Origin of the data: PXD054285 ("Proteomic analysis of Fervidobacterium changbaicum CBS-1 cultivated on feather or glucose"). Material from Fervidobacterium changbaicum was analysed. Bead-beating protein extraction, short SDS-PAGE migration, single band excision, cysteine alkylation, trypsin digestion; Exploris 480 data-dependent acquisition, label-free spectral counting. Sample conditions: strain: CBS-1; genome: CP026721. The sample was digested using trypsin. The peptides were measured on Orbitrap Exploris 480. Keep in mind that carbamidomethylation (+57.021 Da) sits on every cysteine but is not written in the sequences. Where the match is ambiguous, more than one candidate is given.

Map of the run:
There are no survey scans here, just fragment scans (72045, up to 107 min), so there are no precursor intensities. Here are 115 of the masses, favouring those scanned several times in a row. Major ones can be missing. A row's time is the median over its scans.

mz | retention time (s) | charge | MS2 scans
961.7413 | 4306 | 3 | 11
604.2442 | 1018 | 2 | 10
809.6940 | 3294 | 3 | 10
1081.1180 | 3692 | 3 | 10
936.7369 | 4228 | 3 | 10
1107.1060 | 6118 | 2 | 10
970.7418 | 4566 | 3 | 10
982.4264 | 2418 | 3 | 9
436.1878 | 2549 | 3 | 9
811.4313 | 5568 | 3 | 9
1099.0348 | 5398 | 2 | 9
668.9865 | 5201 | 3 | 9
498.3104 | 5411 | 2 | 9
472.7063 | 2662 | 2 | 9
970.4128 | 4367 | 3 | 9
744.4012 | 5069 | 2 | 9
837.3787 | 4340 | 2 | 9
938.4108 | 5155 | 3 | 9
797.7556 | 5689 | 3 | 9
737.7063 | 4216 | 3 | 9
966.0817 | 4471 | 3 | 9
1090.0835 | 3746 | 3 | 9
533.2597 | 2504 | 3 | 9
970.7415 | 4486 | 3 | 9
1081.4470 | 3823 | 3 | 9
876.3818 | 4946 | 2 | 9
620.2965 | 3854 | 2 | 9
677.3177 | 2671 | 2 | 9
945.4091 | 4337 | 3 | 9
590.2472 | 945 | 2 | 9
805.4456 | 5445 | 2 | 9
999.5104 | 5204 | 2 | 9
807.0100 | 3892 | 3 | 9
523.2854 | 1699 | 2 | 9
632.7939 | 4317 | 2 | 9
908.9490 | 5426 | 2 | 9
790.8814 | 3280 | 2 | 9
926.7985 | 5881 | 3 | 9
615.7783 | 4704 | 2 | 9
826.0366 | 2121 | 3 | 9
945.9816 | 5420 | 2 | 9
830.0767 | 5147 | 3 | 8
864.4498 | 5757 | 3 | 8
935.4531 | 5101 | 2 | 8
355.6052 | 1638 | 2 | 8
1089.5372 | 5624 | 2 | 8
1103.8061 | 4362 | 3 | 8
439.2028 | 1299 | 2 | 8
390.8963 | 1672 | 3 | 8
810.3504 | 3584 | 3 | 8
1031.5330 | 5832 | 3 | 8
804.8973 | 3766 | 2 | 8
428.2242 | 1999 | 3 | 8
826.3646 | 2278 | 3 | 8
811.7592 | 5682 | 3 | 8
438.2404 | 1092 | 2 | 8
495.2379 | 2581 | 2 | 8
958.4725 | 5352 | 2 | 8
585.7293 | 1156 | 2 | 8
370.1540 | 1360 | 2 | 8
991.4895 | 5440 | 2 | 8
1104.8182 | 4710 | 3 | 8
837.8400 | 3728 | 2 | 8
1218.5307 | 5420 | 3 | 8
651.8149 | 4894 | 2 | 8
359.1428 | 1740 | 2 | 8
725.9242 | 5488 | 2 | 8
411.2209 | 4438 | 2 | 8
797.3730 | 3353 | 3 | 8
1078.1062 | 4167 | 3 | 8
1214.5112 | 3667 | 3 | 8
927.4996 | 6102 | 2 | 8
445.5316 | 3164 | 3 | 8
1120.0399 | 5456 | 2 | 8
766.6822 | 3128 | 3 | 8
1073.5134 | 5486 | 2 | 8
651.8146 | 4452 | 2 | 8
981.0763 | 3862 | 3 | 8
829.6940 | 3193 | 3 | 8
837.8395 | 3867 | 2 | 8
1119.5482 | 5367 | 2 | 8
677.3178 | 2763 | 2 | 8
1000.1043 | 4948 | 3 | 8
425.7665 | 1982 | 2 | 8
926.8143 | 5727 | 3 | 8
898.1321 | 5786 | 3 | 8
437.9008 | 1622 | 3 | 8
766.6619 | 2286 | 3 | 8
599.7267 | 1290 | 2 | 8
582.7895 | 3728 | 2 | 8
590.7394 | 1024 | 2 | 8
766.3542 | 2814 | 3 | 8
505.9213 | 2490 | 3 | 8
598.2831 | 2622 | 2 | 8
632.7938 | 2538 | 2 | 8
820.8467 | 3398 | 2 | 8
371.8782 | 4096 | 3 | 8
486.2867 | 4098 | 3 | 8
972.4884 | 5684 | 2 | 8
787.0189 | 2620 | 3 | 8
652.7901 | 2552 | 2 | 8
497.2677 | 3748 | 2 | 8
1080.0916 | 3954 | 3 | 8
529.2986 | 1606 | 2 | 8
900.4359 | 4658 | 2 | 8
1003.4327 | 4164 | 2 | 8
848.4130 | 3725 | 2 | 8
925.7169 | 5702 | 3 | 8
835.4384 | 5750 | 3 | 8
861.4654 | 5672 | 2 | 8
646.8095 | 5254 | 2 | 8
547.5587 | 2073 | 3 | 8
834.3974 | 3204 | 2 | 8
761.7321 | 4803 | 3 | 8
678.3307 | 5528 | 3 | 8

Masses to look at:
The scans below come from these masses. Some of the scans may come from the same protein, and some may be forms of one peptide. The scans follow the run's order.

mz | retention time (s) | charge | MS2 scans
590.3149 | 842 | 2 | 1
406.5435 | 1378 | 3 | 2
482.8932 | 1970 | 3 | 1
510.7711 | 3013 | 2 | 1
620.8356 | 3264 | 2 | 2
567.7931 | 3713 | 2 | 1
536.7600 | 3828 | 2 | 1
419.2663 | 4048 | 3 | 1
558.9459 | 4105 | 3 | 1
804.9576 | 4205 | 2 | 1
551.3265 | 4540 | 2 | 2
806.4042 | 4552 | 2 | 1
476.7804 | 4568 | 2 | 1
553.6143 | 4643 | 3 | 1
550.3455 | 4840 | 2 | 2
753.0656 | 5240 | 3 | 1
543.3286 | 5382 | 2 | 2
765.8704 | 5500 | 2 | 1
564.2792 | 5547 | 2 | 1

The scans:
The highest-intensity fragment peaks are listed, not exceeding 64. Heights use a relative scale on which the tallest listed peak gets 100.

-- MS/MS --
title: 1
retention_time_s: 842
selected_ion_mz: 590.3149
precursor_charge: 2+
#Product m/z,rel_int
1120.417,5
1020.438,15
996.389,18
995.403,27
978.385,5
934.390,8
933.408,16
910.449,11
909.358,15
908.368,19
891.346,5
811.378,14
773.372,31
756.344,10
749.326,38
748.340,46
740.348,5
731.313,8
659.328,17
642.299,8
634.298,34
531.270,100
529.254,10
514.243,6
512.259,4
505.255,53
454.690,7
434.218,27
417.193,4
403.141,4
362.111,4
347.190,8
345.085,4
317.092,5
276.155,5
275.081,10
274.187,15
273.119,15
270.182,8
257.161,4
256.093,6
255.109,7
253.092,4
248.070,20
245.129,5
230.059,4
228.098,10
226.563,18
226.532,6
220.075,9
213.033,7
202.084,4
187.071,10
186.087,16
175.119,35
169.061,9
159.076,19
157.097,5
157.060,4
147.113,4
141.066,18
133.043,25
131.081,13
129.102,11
Fragment ions:
| m/z | ion |
|---|---|
| 129.102 | a(2) |
| 147.113 | y(1) |
| 157.097 | b(2) |
| 270.182 | b(3) |
| 512.259 | y(5) |
| 740.348 | y(7) |
| 811.378 | y(8) |
| 910.449 | y(9) |
What it could be:
  GVIVANNHGNGK, moderate, 80%
Source protein: Hydroxyacid dehydrogenase (CBS1_01925, A0ABX5QQI4), if the peptide is right

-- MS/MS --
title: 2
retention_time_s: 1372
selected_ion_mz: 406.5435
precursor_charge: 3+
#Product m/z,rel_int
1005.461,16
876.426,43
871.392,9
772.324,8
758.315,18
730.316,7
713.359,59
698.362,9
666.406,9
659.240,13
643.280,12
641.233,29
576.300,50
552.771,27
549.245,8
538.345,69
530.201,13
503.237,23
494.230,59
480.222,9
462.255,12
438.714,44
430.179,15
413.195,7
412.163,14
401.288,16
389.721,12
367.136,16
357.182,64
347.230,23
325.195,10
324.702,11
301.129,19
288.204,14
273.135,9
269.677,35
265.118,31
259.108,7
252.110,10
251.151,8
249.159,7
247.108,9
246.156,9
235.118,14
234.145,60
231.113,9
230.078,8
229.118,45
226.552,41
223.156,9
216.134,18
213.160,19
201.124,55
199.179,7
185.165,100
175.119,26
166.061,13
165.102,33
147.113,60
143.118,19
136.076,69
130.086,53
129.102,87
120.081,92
Fragment ions:
| m/z | ion |
|---|---|
| 129.102 | y(1)-H2O |
| 130.086 | y(1)-NH3 |
| 136.076 | imm(Y) |
| 147.113 | y(1) |
| 185.165 | a(2) |
| 201.124 | int LS |
| 213.160 | b(2) |
| 216.134 | y(2)-H2O |
| 229.118 | int VE |
| 230.078 | int ND |
| 234.145 | y(2) |
| 252.110 | int HN |
| 273.135 | int YH-CO |
| 301.129 | int YH |
| 347.230 | y(3) |
| 357.182 | y(6)^2 |
| 367.136 | int HND |
| 438.714 | y(7)^2 |
| 462.255 | y(4) |
| 480.222 | int HNDL |
| 494.230 | y(8)-H2O^2 |
| 503.237 | y(8)^2 |
| 530.201 | int YHND |
| 552.771 | y(9)^2 |
| 576.300 | y(5) |
| 713.359 | y(6) |
| 871.392 | b(7) |
| 876.426 | y(7) |
| 1005.461 | y(8) |
What it could be:
  IVEYHNDLSK, very strong, 99%
Source protein: Hydroxyacid dehydrogenase (CBS1_01925, A0ABX5QQI4)

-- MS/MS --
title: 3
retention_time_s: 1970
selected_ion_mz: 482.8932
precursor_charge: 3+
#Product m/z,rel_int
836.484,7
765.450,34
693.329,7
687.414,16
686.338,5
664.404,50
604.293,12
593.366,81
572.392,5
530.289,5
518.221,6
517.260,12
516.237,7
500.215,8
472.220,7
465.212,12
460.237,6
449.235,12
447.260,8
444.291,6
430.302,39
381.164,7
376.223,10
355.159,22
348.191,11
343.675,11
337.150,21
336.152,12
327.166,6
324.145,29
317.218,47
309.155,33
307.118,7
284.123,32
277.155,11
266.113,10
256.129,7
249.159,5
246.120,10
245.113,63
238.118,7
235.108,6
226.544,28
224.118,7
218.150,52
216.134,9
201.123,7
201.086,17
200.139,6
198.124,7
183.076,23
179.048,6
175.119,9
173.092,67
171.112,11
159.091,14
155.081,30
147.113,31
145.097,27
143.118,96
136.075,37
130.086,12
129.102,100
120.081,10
Fragment ions:
| m/z | ion |
|---|---|
| 136.075 | imm(Y) |
| 143.118 | a(2) |
| 159.091 | imm(W) |
| 171.112 | b(2) |
| 245.113 | y(2) |
| 460.237 | y(4) |
| 517.260 | y(5) |
| 604.293 | y(6) |
What it could be:
  GIWHGYESGSKPE, moderate, 70%
Source protein: Hydroxyacid dehydrogenase (CBS1_01925, A0ABX5QQI4), if the peptide is right

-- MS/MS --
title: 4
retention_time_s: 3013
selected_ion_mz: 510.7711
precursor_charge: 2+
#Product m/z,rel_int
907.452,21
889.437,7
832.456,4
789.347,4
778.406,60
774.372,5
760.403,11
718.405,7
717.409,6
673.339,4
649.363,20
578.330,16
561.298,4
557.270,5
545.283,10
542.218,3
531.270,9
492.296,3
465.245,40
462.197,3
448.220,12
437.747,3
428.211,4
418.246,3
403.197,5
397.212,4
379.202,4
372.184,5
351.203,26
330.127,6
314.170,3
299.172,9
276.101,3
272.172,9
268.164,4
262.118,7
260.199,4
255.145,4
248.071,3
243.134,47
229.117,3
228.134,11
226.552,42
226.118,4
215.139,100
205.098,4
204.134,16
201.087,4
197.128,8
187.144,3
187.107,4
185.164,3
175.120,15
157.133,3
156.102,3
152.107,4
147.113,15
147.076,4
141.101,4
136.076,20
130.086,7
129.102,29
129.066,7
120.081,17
Fragment ions:
| m/z | ion |
|---|---|
| 120.081 | imm(F) |
| 129.102 | y(1)-H2O |
| 130.086 | y(1)-NH3 |
| 147.113 | y(1) |
| 187.107 | y(2)-NH3 |
| 201.087 | int EA |
| 204.134 | y(2) |
| 205.098 | int FG |
| 215.139 | a(2) |
| 228.134 | int IN |
| 243.134 | b(2) |
| 262.118 | int NF |
| 299.172 | int AIN |
| 314.170 | int EAI |
| 330.127 | int EEA |
| 351.203 | y(3) |
| 428.211 | int EAIN |
| 448.220 | y(4)-NH3 |
| 465.245 | y(4) |
| 561.298 | y(5)-NH3 |
| 578.330 | y(5) |
| 649.363 | y(6) |
| 760.403 | y(7)-H2O |
| 778.406 | y(7) |
| 889.437 | y(8)-H2O |
| 907.452 | y(8) |
What it could be:
  LEEAINFGK, very strong, 99%
Source protein: Hydroxyacid dehydrogenase (CBS1_01925, A0ABX5QQI4)

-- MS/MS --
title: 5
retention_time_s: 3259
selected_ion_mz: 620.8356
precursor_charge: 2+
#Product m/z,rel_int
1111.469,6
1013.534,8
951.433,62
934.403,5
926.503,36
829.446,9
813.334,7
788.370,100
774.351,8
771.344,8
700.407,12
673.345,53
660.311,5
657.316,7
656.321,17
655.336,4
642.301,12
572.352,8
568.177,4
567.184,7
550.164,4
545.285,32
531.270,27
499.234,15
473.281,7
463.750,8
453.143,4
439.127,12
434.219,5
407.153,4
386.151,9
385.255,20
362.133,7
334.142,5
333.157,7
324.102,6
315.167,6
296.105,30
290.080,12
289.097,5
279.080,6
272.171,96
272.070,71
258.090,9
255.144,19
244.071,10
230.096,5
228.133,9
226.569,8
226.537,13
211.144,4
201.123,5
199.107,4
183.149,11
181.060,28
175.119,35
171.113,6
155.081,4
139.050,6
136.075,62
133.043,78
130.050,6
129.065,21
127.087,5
Fragment ions:
| m/z | ion |
|---|---|
| 175.119 | y(1) |
| 228.133 | b(3) |
| 315.167 | b(4) |
| 463.750 | y(8)^2 |
| 473.281 | y(4) |
| 572.352 | y(5) |
| 700.407 | y(6) |
| 829.446 | y(7) |
| 926.503 | y(8) |
| 1013.534 | y(9) |
What it could be:
  GGLSPEQVINAR, strong, 90%
Source protein: Hydroxyacid dehydrogenase (CBS1_01925, A0ABX5QQI4)

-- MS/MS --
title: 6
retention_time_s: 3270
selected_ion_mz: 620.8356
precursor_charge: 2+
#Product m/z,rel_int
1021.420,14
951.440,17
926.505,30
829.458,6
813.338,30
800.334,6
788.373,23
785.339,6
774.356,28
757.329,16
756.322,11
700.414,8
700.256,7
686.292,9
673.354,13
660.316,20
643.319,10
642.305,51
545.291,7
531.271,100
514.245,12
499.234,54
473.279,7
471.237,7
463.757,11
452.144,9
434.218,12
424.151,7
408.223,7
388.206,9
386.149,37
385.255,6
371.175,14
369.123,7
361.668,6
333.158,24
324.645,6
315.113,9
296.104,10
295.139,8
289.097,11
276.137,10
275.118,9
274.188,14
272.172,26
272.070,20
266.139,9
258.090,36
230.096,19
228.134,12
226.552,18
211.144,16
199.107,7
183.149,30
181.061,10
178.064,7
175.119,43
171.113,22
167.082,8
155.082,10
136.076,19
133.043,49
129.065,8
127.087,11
Same precursor as scan 5 and at about the same time. Recurring here: scan 5's b(3), y(1), y(4), y(6), y(7), y(8) and y(8)^2.
Fragment ions:
| m/z | ion |
|---|---|
| 175.119 | y(1) |
| 228.134 | b(3) |
| 463.757 | y(8)^2 |
| 473.279 | y(4) |
| 700.414 | y(6) |
| 829.458 | y(7) |
| 926.505 | y(8) |
What it could be:
  GGLSPEQVINAR, strong, 85%
Source protein: Hydroxyacid dehydrogenase (CBS1_01925, A0ABX5QQI4)

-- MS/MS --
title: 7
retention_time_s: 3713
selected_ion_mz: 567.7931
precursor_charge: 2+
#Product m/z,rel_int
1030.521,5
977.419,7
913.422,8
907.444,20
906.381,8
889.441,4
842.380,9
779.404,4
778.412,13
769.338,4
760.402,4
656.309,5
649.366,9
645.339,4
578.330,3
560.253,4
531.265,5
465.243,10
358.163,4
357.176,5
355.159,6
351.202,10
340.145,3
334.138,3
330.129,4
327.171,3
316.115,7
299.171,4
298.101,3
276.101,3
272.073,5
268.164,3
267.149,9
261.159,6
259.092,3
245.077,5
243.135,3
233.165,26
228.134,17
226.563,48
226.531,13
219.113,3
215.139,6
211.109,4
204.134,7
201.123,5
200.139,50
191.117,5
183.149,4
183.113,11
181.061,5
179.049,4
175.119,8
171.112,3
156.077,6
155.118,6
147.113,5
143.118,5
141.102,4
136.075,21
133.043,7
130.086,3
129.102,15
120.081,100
Against scan 4, this peptide measures about 114.04 Da heavier. The peaks in common include scan 4's y(1), y(2), y(3), y(4), y(5), y(6), y(7) and y(8). Moved by the same mass: that scan's b(2) to 357.176 (b(3) here).
Fragment ions:
| m/z | ion |
|---|---|
| 120.081 | imm(F) |
| 129.102 | y(1)-H2O |
| 130.086 | y(1)-NH3 |
| 147.113 | y(1) |
| 200.139 | a(2) |
| 204.134 | y(2) |
| 211.109 | b(2)-NH3 |
| 215.139 | int LE-CO |
| 228.134 | b(2) |
| 243.135 | int LE |
| 259.092 | int EE |
| 299.171 | int AIN |
| 330.129 | int EEA |
| 351.202 | y(3) |
| 357.176 | b(3) |
| 465.243 | y(4) |
| 578.330 | y(5) |
| 649.366 | y(6) |
| 760.402 | y(7)-H2O |
| 778.412 | y(7) |
| 889.441 | y(8)-H2O |
| 907.444 | y(8) |
What it could be:
  NLEEAINFGK, very strong, 99%
Source protein: Hydroxyacid dehydrogenase (CBS1_01925, A0ABX5QQI4)

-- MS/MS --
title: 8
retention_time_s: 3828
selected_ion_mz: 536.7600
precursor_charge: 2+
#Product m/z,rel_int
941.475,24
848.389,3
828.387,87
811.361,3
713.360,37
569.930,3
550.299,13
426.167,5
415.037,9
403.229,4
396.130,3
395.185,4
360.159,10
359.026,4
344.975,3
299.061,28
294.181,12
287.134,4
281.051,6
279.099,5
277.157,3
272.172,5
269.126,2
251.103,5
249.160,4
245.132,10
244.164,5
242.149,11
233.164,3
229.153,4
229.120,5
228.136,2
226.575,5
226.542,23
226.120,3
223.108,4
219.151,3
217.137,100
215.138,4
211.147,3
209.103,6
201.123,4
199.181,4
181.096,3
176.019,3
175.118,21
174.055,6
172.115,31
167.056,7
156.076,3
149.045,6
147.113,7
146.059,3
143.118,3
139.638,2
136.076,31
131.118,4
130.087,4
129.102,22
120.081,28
Fragment ions:
| m/z | ion |
|---|---|
| 120.081 | imm(F) |
| 136.076 | imm(Y) |
| 175.118 | y(1) |
| 201.123 | int ID-CO |
| 217.137 | a(2) |
| 229.120 | int ID |
| 245.132 | b(2) |
| 251.103 | int DY-CO |
| 279.099 | int DY |
| 287.134 | y(2)-NH3 |
| 360.159 | b(3) |
| 403.229 | y(3) |
| 426.167 | int DYF |
| 550.299 | y(4) |
| 713.360 | y(5) |
| 811.361 | y(6)-NH3 |
| 828.387 | y(6) |
| 941.475 | y(7) |
What it could be:
  MIDYFVER, very strong, 99%
Source protein: Hydroxyacid dehydrogenase (CBS1_01925, A0ABX5QQI4)

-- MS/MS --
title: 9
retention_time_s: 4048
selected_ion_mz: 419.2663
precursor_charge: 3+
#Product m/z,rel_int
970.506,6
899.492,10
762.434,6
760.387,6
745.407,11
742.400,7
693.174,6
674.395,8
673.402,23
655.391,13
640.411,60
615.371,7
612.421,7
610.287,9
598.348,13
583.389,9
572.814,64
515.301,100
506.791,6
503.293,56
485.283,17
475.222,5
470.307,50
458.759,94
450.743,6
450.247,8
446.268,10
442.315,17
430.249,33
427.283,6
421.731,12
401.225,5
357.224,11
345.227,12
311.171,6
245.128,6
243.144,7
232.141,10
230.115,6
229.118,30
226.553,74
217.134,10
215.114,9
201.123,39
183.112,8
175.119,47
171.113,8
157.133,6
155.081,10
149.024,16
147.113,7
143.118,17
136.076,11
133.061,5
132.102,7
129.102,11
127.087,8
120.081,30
Fragment ions:
| m/z | ion |
|---|---|
| 120.081 | b(2)-NH3^2 |
| 175.119 | y(1) |
| 215.114 | y(2)-NH3 |
| 232.141 | y(2) |
| 243.144 | y(5)-H2O^2 |
| 345.227 | y(3) |
| 357.224 | b(3) |
| 442.315 | a(4) |
| 446.268 | y(4) |
| 470.307 | b(4) |
| 485.283 | y(5)-H2O |
| 503.293 | y(5) |
| 583.389 | b(5) |
| 612.421 | a(6) |
| 640.411 | b(6) |
| 655.391 | y(7)-H2O |
| 673.402 | y(7) |
What it could be:
  RVTILGLGTIGR, very strong, 99%
Source protein: Hydroxyacid dehydrogenase (CBS1_01925, A0ABX5QQI4)

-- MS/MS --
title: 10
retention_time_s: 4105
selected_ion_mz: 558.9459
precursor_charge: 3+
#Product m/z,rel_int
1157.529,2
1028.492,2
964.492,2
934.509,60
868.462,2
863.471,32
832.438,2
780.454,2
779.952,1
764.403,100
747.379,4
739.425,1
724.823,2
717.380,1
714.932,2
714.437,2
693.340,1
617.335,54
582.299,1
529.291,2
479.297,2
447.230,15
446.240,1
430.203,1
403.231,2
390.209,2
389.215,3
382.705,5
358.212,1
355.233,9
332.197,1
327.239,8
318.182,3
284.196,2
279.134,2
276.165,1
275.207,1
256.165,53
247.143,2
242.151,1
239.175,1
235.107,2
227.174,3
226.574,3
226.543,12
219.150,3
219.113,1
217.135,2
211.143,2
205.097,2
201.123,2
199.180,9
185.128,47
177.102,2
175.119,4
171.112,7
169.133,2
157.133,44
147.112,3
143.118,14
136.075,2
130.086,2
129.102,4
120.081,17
Fragment ions:
| m/z | ion |
|---|---|
| 120.081 | imm(F) |
| 129.102 | y(1)-H2O |
| 130.086 | y(1)-NH3 |
| 147.112 | y(1) |
| 199.180 | a(2) |
| 227.174 | b(2) |
| 275.207 | y(2) |
| 479.297 | y(4) |
| 724.823 | y(12)^2 |
| 868.462 | y(7) |
| 964.492 | y(8)-CH4SO |
| 1028.492 | y(8) |
| 1157.529 | y(9) |
What it could be:
  LLSGFECEIM[Oxidation]GFKK, strong, 90%
Source protein: Hydroxyacid dehydrogenase (CBS1_01925, A0ABX5QQI4)
Another precursor seems to contribute: AIAVFGLGNTR (2+), giving y(1) 175.119, b(2) 185.128, b(3) 256.165, y(2) 276.165, b(4) 355.233, y(3) 390.209, y(4) 447.230, y(6) 617.335, y(7) 764.403, y(8) 863.471, y(9) 934.509

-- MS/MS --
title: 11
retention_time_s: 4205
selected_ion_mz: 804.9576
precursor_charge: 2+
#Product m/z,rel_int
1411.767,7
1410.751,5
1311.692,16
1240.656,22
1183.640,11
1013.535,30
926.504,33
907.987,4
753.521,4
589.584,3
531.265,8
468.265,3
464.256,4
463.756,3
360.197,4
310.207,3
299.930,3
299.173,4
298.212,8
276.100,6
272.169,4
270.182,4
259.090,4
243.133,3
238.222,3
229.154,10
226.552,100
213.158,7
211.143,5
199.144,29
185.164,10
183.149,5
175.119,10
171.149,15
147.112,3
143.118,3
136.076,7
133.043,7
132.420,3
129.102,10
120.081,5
Against scan 5, this peptide measures about 368.24 Da heavier. Recurring here: that scan's y(1), y(8), y(8)^2 and y(9).
Fragment ions:
| m/z | ion |
|---|---|
| 171.149 | a(2) |
| 175.119 | y(1) |
| 185.164 | int VI-CO |
| 199.144 | b(2) |
| 213.158 | int VI |
| 270.182 | int VVA |
| 298.212 | b(3) |
| 299.173 | int INA |
| 360.197 | y(3) |
| 463.756 | y(8)^2 |
| 464.256 | y(8)^2 13C |
| 926.504 | y(8) |
| 1013.535 | y(9) |
| 1183.640 | y(11) |
| 1240.656 | y(12) |
| 1311.692 | y(13) |
| 1410.751 | y(14) |
What it could be:
  VVVAGGLSPEQVINAR, very strong, 99%
Source protein: Hydroxyacid dehydrogenase (CBS1_01925, A0ABX5QQI4)

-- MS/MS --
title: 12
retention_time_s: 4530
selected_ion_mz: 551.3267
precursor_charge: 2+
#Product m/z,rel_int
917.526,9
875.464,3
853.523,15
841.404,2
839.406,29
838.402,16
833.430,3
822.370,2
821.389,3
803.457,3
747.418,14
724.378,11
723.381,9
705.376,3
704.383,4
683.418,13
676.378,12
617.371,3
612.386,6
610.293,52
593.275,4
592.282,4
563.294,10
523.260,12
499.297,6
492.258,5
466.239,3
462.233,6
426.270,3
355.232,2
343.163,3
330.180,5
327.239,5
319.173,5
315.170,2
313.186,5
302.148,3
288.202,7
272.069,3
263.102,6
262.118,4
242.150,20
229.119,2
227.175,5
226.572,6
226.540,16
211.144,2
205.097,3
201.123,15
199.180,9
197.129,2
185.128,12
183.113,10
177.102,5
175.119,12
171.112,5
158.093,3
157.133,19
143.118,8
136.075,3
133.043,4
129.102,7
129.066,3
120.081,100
Fragment ions:
| m/z | ion |
|---|---|
| 157.133 | a(2) |
| 158.093 | y(1)-NH3 |
| 175.119 | y(1) |
| 185.128 | b(2) |
| 242.150 | b(3) |
| 327.239 | a(4) |
| 330.180 | y(6)-NH3^2 |
| 355.232 | b(4) |
| 426.270 | b(5) |
| 492.258 | y(4) |
| 499.297 | y(5)-CH4SO |
| 563.294 | y(5) |
| 612.386 | y(6)-CH4SO |
| 676.378 | y(6) |
| 683.418 | y(7)-CH4SO |
| 747.418 | y(7) |
| 853.523 | y(9)-CH4SO |
| 917.526 | y(9) |
What it could be:
  ALGLALALM[Oxidation]GR, very strong, 99%
Source protein: Hydroxyacid dehydrogenase (CBS1_01925, A0ABX5QQI4)

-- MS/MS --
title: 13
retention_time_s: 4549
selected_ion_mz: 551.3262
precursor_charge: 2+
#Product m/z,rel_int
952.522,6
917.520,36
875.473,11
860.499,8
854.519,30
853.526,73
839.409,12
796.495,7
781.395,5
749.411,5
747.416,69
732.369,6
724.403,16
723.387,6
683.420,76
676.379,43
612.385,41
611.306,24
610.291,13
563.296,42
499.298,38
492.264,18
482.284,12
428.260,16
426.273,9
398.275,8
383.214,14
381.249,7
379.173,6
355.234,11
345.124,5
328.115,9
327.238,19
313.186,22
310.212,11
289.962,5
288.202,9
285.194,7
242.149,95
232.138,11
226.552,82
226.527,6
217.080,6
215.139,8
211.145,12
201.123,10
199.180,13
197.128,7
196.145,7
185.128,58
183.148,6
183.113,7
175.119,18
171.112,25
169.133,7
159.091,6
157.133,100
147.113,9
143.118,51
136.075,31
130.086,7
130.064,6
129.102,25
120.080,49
The same precursor as scan 12 and at about the same time. Recurring here: that scan's b(4), b(5), y(1), y(4), y(5), y(6), y(7) and y(9).
Fragment ions:
| m/z | ion |
|---|---|
| 157.133 | a(2) |
| 175.119 | y(1) |
| 185.128 | b(2) |
| 232.138 | y(2) |
| 242.149 | b(3) |
| 327.238 | a(4) |
| 355.234 | b(4) |
| 379.173 | y(3) |
| 398.275 | a(5) |
| 426.273 | b(5) |
| 428.260 | y(4)-CH4SO |
| 492.264 | y(4) |
| 499.298 | y(5)-CH4SO |
| 563.296 | y(5) |
| 612.385 | y(6)-CH4SO |
| 676.379 | y(6) |
| 683.420 | y(7)-CH4SO |
| 747.416 | y(7) |
| 853.526 | y(9)-CH4SO |
| 860.499 | y(8) |
| 917.520 | y(9) |
What it could be:
  ALGLALALM[Oxidation]GR, very strong, 99%
Source protein: Hydroxyacid dehydrogenase (CBS1_01925, A0ABX5QQI4)

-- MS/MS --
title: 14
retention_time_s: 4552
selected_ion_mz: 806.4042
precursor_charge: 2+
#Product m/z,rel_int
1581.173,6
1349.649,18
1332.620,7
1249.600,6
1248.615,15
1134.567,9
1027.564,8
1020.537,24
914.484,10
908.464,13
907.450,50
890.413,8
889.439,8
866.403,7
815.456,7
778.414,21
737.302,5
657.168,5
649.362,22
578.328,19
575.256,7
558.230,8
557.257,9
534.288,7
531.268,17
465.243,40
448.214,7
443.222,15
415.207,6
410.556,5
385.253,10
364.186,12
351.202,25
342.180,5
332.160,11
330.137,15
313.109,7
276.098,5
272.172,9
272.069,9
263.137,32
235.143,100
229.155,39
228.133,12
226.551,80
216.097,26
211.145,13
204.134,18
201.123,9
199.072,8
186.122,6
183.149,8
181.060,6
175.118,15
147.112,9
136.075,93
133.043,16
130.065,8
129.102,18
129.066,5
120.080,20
Against scan 7, this peptide measures about 477.22 Da heavier. Recurring here: that scan's y(1), y(2), y(3), y(4), y(5), y(6), y(7) and y(8).
Fragment ions:
| m/z | ion |
|---|---|
| 120.080 | imm(F) |
| 129.102 | y(1)-H2O |
| 136.075 | imm(Y) |
| 147.112 | y(1) |
| 186.122 | y(2)-H2O |
| 201.123 | int VT |
| 204.134 | y(2) |
| 216.097 | int TN |
| 228.133 | int NL |
| 235.143 | a(2) |
| 263.137 | b(2) |
| 330.137 | int TNN |
| 351.202 | y(3) |
| 364.186 | b(3) |
| 443.222 | int TNNL |
| 448.214 | y(4)-NH3 |
| 465.243 | y(4) |
| 578.328 | y(5) |
| 649.362 | y(6) |
| 778.414 | y(7) |
| 889.439 | y(8)-H2O |
| 890.413 | y(8)-NH3 |
| 907.450 | y(8) |
| 1020.537 | y(9) |
| 1134.567 | y(10) |
| 1248.615 | y(11) |
| 1332.620 | y(12)-NH3 |
| 1349.649 | y(12) |
What it could be:
  YVTNNLEEAINFGK, very strong, 99%
Source protein: Hydroxyacid dehydrogenase (CBS1_01925, A0ABX5QQI4)

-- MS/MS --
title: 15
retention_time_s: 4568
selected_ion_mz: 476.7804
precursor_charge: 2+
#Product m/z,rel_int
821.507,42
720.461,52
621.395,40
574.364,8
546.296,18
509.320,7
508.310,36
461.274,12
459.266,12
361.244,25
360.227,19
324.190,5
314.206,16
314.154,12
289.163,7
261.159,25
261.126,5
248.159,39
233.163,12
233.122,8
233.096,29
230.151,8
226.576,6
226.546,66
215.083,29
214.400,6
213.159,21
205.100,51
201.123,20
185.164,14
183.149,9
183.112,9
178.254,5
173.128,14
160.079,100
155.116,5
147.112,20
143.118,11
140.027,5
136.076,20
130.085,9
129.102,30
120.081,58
Fragment ions:
| m/z | ion |
|---|---|
| 120.081 | imm(F) |
| 129.102 | y(1)-H2O |
| 130.085 | y(1)-NH3 |
| 147.112 | y(1) |
| 173.128 | int TV-CO |
| 183.112 | int TV-H2O |
| 185.164 | int VL-CO |
| 201.123 | int TV |
| 205.100 | a(2) |
| 213.159 | int VL |
| 215.083 | b(2)-H2O |
| 230.151 | y(2)-H2O |
| 233.096 | b(2) |
| 233.163 | int LF-CO |
| 248.159 | y(2) |
| 261.159 | int LF |
| 314.154 | b(3)-H2O |
| 314.206 | int TVL |
| 360.227 | int VLF |
| 361.244 | y(3) |
| 461.274 | int TVLF |
| 508.310 | y(4) |
| 621.395 | y(5) |
| 720.461 | y(6) |
| 821.507 | y(7) |
What it could be:
  MTVLFLTK, very strong, 99%
Source protein: Hydroxyacid dehydrogenase (CBS1_01925, A0ABX5QQI4)

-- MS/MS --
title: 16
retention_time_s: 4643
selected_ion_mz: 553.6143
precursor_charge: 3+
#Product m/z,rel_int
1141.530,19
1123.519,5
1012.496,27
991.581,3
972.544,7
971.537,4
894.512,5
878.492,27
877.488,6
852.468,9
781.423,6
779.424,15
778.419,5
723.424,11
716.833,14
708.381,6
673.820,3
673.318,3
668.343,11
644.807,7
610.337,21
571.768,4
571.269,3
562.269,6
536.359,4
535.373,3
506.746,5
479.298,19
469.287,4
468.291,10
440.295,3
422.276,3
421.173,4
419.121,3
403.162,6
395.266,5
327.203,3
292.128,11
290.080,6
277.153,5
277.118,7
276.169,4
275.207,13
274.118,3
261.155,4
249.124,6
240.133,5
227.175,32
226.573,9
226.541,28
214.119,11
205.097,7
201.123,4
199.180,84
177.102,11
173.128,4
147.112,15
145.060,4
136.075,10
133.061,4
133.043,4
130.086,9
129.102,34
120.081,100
Relative to scan 10, this peptide measures about 15.99 Da lighter. Recurring here: scan 10's b(2), y(1), y(2) and y(4). Shifted by that mass, divided by the ion's charge: scan 10's y(7) to 852.468, y(8) to 1012.496, y(9) to 1141.530, y(12)^2 to 716.833.
Fragment ions:
| m/z | ion |
|---|---|
| 120.081 | imm(F) |
| 129.102 | y(1)-H2O |
| 130.086 | y(1)-NH3 |
| 133.043 | imm(C(cam)) |
| 145.060 | int SG |
| 147.112 | y(1) |
| 173.128 | int LS-CO |
| 177.102 | int GF-CO |
| 199.180 | a(2) |
| 201.123 | int LS |
| 205.097 | int GF |
| 227.175 | b(2) |
| 249.124 | int FE-CO |
| 274.118 | int SGF-H2O |
| 275.207 | y(2) |
| 276.169 | int FK |
| 277.118 | int FE |
| 290.080 | int EC |
| 292.128 | int SGF |
| 403.162 | int CEI |
| 419.121 | int ECE |
| 421.173 | int SGFE |
| 422.276 | y(3) |
| 479.298 | y(4) |
| 506.746 | y(8)^2 |
| 562.269 | y(9)-H2O^2 |
| 571.269 | y(9)^2 |
| 571.768 | y(9)^2 13C |
| 610.337 | y(5) |
| 644.807 | y(10)^2 |
| 673.318 | y(11)^2 |
| 673.820 | y(11)^2 13C |
| 716.833 | y(12)^2 |
| 723.424 | y(6) |
| 852.468 | y(7) |
| 1012.496 | y(8) |
| 1123.519 | y(9)-H2O |
| 1141.530 | y(9) |
What it could be:
  LLSGFECEIMGFKK, very strong, 99%
Source protein: Hydroxyacid dehydrogenase (CBS1_01925, A0ABX5QQI4)

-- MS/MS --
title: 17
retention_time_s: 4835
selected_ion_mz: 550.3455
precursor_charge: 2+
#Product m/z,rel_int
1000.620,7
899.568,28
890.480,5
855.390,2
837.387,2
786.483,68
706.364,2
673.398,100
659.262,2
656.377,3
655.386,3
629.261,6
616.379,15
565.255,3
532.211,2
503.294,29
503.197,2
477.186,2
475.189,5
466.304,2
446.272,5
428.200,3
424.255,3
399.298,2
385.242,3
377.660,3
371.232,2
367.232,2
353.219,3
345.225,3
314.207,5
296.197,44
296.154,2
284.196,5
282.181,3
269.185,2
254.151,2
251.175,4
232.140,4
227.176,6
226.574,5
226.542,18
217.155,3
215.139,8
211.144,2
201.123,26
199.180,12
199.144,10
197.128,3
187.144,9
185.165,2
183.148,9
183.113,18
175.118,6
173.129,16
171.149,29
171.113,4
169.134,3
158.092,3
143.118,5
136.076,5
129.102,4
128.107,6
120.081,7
Relative to scan 9, the neutral mass is about 156.10 Da lighter. The peaks in common include scan 9's y(1), y(2), y(3), y(4), y(5) and y(7). Shifted by that mass: scan 9's b(3) to 201.123 (b(2) here), b(4) to 314.207 (b(3) here).
Fragment ions:
| m/z | ion |
|---|---|
| 143.118 | int LG-CO |
| 158.092 | y(1)-NH3 |
| 171.113 | int LG |
| 173.129 | a(2) |
| 175.118 | y(1) |
| 183.113 | b(2)-H2O |
| 187.144 | int TI-CO |
| 197.128 | int TI-H2O |
| 199.180 | int IL-CO |
| 201.123 | b(2) |
| 215.139 | int TI |
| 227.176 | int IL |
| 232.140 | y(2) |
| 284.196 | int ILG |
| 296.197 | b(3)-H2O |
| 314.207 | b(3) |
| 345.225 | y(3) |
| 385.242 | int TILG |
| 446.272 | y(4) |
| 466.304 | b(5)-H2O |
| 503.294 | y(5) |
| 616.379 | y(6) |
| 655.386 | y(7)-H2O |
| 656.377 | y(7)-NH3 |
| 673.398 | y(7) |
| 786.483 | y(8) |
| 899.568 | y(9) |
| 1000.620 | y(10) |
What it could be:
  VTILGLGTIGR, very strong, 99%
Source protein: Hydroxyacid dehydrogenase (CBS1_01925, A0ABX5QQI4)

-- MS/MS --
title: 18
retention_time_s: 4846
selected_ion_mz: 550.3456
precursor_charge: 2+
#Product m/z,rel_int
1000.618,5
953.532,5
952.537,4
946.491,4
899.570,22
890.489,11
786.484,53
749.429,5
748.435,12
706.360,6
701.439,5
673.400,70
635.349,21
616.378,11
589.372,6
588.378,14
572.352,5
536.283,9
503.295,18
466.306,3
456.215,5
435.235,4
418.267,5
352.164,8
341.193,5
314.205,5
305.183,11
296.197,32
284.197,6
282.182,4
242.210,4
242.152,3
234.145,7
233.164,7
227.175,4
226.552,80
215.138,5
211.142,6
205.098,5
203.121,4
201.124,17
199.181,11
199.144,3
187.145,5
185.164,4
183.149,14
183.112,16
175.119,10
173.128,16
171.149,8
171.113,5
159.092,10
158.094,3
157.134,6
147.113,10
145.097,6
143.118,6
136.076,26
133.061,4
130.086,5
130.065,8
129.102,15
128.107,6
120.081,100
The same precursor as scan 17 and at about the same time. Shared peaks include that scan's b(3), y(1), y(5), y(6), y(7), y(8), y(9) and y(10).
Fragment ions:
| m/z | ion |
|---|---|
| 158.094 | y(1)-NH3 |
| 173.128 | a(2) |
| 175.119 | y(1) |
| 183.112 | b(2)-H2O |
| 201.124 | b(2) |
| 284.197 | int ILG |
| 296.197 | b(3)-H2O |
| 314.205 | b(3) |
| 466.306 | b(5)-H2O |
| 503.295 | y(5) |
| 616.378 | y(6) |
| 673.400 | y(7) |
| 786.484 | y(8) |
| 899.570 | y(9) |
| 1000.618 | y(10) |
What it could be:
  VTILGLGTIGR, very strong, 99%
Source protein: Hydroxyacid dehydrogenase (CBS1_01925, A0ABX5QQI4)

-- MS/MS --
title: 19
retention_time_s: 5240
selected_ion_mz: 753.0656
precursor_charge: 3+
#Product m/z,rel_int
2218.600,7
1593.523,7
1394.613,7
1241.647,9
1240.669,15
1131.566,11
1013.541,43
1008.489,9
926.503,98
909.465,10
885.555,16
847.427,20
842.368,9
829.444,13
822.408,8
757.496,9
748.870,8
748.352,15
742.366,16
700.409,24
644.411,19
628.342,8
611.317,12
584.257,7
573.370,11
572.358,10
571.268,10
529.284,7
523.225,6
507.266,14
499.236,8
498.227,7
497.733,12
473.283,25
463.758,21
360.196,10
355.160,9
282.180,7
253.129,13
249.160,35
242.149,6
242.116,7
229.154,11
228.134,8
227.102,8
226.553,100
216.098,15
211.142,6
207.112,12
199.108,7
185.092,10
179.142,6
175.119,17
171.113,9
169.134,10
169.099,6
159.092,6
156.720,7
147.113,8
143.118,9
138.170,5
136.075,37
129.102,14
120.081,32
Compared with scan 11, this peptide measures about 648.27 Da heavier. Recurring here: that scan's y(1), y(3), y(8), y(8)^2, y(9) and y(12). Shifted by that mass: scan 11's b(2) to 847.427 (b(8) here).
Fragment ions:
| m/z | ion |
|---|---|
| 136.075 | imm(Y) |
| 143.118 | int IG-CO |
| 171.113 | int IG |
| 175.119 | y(1) |
| 185.092 | int SP |
| 199.108 | int PE-CO |
| 227.102 | int PE |
| 228.134 | int QV |
| 249.160 | a(2) |
| 355.160 | int PEQ |
| 360.196 | y(3) |
| 463.758 | y(8)^2 |
| 473.283 | y(4) |
| 507.266 | y(9)^2 |
| 572.358 | y(5) |
| 700.409 | y(6) |
| 748.352 | b(7) |
| 829.444 | y(7) |
| 847.427 | b(8) |
| 909.465 | y(8)-NH3 |
| 926.503 | y(8) |
| 1013.541 | y(9) |
| 1131.566 | b(12) |
| 1240.669 | y(12) |
What it could be:
  YIGEADVVVAGGLSPEQVINAR, very strong, 99%
Source protein: Hydroxyacid dehydrogenase (CBS1_01925, A0ABX5QQI4)

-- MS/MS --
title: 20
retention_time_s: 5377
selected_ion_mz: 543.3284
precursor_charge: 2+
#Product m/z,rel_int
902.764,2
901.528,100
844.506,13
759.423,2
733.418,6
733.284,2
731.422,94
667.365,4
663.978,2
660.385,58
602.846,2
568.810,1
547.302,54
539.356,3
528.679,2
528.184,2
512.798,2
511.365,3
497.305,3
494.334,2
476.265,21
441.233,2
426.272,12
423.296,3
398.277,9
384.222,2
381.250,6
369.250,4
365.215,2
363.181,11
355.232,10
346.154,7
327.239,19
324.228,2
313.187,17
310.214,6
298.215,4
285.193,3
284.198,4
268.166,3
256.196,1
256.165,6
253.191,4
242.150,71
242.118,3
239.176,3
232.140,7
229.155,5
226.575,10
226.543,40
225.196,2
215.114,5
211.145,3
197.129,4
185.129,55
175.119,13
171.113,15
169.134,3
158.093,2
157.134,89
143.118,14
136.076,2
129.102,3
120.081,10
Against scan 13, this peptide measures about 16.00 Da lighter. Recurring here: scan 13's b(2), b(3), b(4), b(5), y(1) and y(2). Shifted by that mass: scan 13's y(3) to 363.181, y(4) to 476.265, y(5) to 547.302, y(6) to 660.385, y(7) to 731.422.
Fragment ions:
| m/z | ion |
|---|---|
| 143.118 | int LG-CO |
| 157.134 | a(2) |
| 158.093 | y(1)-NH3 |
| 171.113 | int LG |
| 175.119 | y(1) |
| 185.129 | b(2) |
| 215.114 | y(2)-NH3 |
| 232.140 | y(2) |
| 242.150 | b(3) |
| 256.165 | int ALA |
| 284.198 | int LGL |
| 298.215 | int LAL |
| 327.239 | a(4) |
| 346.154 | y(3)-NH3 |
| 355.232 | b(4) |
| 363.181 | y(3) |
| 369.250 | int LALA |
| 398.277 | a(5) |
| 426.272 | b(5) |
| 476.265 | y(4) |
| 539.356 | b(6) |
| 547.302 | y(5) |
| 660.385 | y(6) |
| 731.422 | y(7) |
| 844.506 | y(8) |
| 901.528 | y(9) |
What it could be:
  ALGLALALMGR, very strong, 99%
Source protein: Hydroxyacid dehydrogenase (CBS1_01925, A0ABX5QQI4)

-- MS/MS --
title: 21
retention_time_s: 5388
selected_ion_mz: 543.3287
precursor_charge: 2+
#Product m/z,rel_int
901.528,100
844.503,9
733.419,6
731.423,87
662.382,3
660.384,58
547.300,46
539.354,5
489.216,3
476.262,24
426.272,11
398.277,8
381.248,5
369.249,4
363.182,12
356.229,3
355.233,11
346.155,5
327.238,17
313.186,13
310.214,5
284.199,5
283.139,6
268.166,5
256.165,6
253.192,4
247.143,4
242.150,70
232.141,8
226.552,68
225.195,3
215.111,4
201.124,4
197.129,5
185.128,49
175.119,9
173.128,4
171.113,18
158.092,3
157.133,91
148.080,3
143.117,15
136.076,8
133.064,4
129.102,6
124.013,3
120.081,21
Same precursor as scan 20 and at about the same time. The peaks in common include scan 20's y(2), y(3), y(4), y(5), y(6), y(7), y(8) and y(9).
Fragment ions:
| m/z | ion |
|---|---|
| 143.117 | int LG-CO |
| 157.133 | a(2) |
| 158.092 | y(1)-NH3 |
| 171.113 | int LG |
| 175.119 | y(1) |
| 185.128 | b(2) |
| 215.111 | y(2)-NH3 |
| 232.141 | y(2) |
| 242.150 | b(3) |
| 256.165 | int ALA |
| 284.199 | int LGL |
| 327.238 | a(4) |
| 346.155 | y(3)-NH3 |
| 355.233 | b(4) |
| 363.182 | y(3) |
| 369.249 | int LALA |
| 398.277 | a(5) |
| 426.272 | b(5) |
| 476.262 | y(4) |
| 539.354 | b(6) |
| 547.300 | y(5) |
| 660.384 | y(6) |
| 731.423 | y(7) |
| 844.503 | y(8) |
| 901.528 | y(9) |
What it could be:
  ALGLALALMGR, very strong, 99%
Source protein: Hydroxyacid dehydrogenase (CBS1_01925, A0ABX5QQI4)

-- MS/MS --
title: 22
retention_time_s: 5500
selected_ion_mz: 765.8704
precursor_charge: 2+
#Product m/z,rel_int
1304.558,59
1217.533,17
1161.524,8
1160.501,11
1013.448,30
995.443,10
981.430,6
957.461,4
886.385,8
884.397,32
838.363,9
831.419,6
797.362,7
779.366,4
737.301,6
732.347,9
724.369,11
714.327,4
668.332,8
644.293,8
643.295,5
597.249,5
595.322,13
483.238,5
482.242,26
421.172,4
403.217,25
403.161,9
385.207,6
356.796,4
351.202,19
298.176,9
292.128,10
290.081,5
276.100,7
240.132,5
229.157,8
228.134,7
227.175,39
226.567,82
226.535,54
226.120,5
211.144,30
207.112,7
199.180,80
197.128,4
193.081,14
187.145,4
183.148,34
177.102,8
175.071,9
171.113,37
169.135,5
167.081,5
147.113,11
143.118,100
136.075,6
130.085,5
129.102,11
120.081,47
Compared with scan 16, the neutral mass is about 128.09 Da lighter. Recurring here: that scan's b(2) and y(1). Moved by the same mass: that scan's y(4) to 351.202 (y(3) here), y(5) to 482.242 (y(4) here), y(6) to 595.322 (y(5) here), y(7) to 724.369 (y(6) here), y(8) to 884.397 (y(7) here).
Fragment ions:
| m/z | ion |
|---|---|
| 120.081 | imm(F) |
| 129.102 | y(1)-H2O |
| 130.085 | y(1)-NH3 |
| 147.113 | y(1) |
| 199.180 | a(2) |
| 227.175 | b(2) |
| 292.128 | int SGF |
| 351.202 | y(3) |
| 403.161 | int CEI |
| 421.172 | int SGFE |
| 482.242 | y(4) |
| 595.322 | y(5) |
| 724.369 | y(6) |
| 884.397 | y(7) |
| 1013.448 | y(8) |
| 1160.501 | y(9) |
| 1217.533 | y(10) |
| 1304.558 | y(11) |
What it could be:
  LLSGFECEIMGFK, very strong, 99%
Source protein: Hydroxyacid dehydrogenase (CBS1_01925, A0ABX5QQI4)

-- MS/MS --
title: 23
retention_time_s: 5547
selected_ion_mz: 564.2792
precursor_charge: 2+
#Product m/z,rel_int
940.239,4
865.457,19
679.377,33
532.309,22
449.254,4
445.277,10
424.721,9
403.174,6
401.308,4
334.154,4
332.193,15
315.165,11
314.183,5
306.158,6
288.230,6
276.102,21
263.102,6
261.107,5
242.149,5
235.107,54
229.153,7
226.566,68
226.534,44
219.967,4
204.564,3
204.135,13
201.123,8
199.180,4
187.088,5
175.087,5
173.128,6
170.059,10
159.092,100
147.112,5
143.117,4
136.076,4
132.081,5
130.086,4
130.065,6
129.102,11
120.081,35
Fragment ions:
| m/z | ion |
|---|---|
| 120.081 | imm(F) |
| 129.102 | y(1)-H2O |
| 130.086 | y(1)-NH3 |
| 147.112 | y(1) |
| 159.092 | imm(W) |
| 173.128 | int SL-CO |
| 201.123 | int SL |
| 204.135 | y(2) |
| 235.107 | a(2) |
| 242.149 | int LQ |
| 263.102 | b(2) |
| 306.158 | int FW-CO |
| 314.183 | y(3)-H2O |
| 315.165 | y(3)-NH3 |
| 332.193 | y(3) |
| 334.154 | int FW |
| 424.721 | y(7)-NH3^2 |
| 445.277 | y(4) |
| 532.309 | y(5) |
| 679.377 | y(6) |
| 865.457 | y(7) |
What it could be:
  DFWFSLQGK, very strong, 99%
Source protein: Hydroxyacid dehydrogenase (CBS1_01925, A0ABX5QQI4)

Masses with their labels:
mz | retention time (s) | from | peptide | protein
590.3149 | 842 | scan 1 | GVIVANNHGNGK (uncertain) | Hydroxyacid dehydrogenase (A0ABX5QQI4), if the peptide is right
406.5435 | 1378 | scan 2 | IVEYHNDLSK | Hydroxyacid dehydrogenase (A0ABX5QQI4)
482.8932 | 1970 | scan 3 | GIWHGYESGSKPE (uncertain) | Hydroxyacid dehydrogenase (A0ABX5QQI4), if the peptide is right
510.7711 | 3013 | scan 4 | LEEAINFGK | Hydroxyacid dehydrogenase (A0ABX5QQI4)
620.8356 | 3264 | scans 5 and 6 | GGLSPEQVINAR | Hydroxyacid dehydrogenase (A0ABX5QQI4)
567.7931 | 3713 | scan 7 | NLEEAINFGK | Hydroxyacid dehydrogenase (A0ABX5QQI4)
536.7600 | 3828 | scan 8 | MIDYFVER | Hydroxyacid dehydrogenase (A0ABX5QQI4)
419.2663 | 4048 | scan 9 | RVTILGLGTIGR | Hydroxyacid dehydrogenase (A0ABX5QQI4)
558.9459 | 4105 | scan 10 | LLSGFECEIM[Oxidation]GFKK | Hydroxyacid dehydrogenase (A0ABX5QQI4)
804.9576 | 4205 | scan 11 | VVVAGGLSPEQVINAR | Hydroxyacid dehydrogenase (A0ABX5QQI4)
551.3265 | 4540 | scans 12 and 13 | ALGLALALM[Oxidation]GR | Hydroxyacid dehydrogenase (A0ABX5QQI4)
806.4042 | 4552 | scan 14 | YVTNNLEEAINFGK | Hydroxyacid dehydrogenase (A0ABX5QQI4)
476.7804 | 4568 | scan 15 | MTVLFLTK | Hydroxyacid dehydrogenase (A0ABX5QQI4)
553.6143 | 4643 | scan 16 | LLSGFECEIMGFKK | Hydroxyacid dehydrogenase (A0ABX5QQI4)
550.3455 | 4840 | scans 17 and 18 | VTILGLGTIGR | Hydroxyacid dehydrogenase (A0ABX5QQI4)
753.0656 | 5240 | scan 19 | YIGEADVVVAGGLSPEQVINAR | Hydroxyacid dehydrogenase (A0ABX5QQI4)
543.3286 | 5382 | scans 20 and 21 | ALGLALALMGR | Hydroxyacid dehydrogenase (A0ABX5QQI4)
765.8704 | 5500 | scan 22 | LLSGFECEIMGFK | Hydroxyacid dehydrogenase (A0ABX5QQI4)
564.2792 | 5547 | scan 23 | DFWFSLQGK | Hydroxyacid dehydrogenase (A0ABX5QQI4)

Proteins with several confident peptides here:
- Scans 2, 4, 5, 6, 7, 8, 9, 10, 11, 12, 13, 14, 15, 16, 17, 18, 19, 20, 21, 22 and 23: 15 peptides of Hydroxyacid dehydrogenase (CBS1_01925, A0ABX5QQI4). These scans cover residues 1-16, 41-62, 103-123, 137-157, 162-175 and 185-198 of its 326 residues. Scans 1 and 3 may belong here too.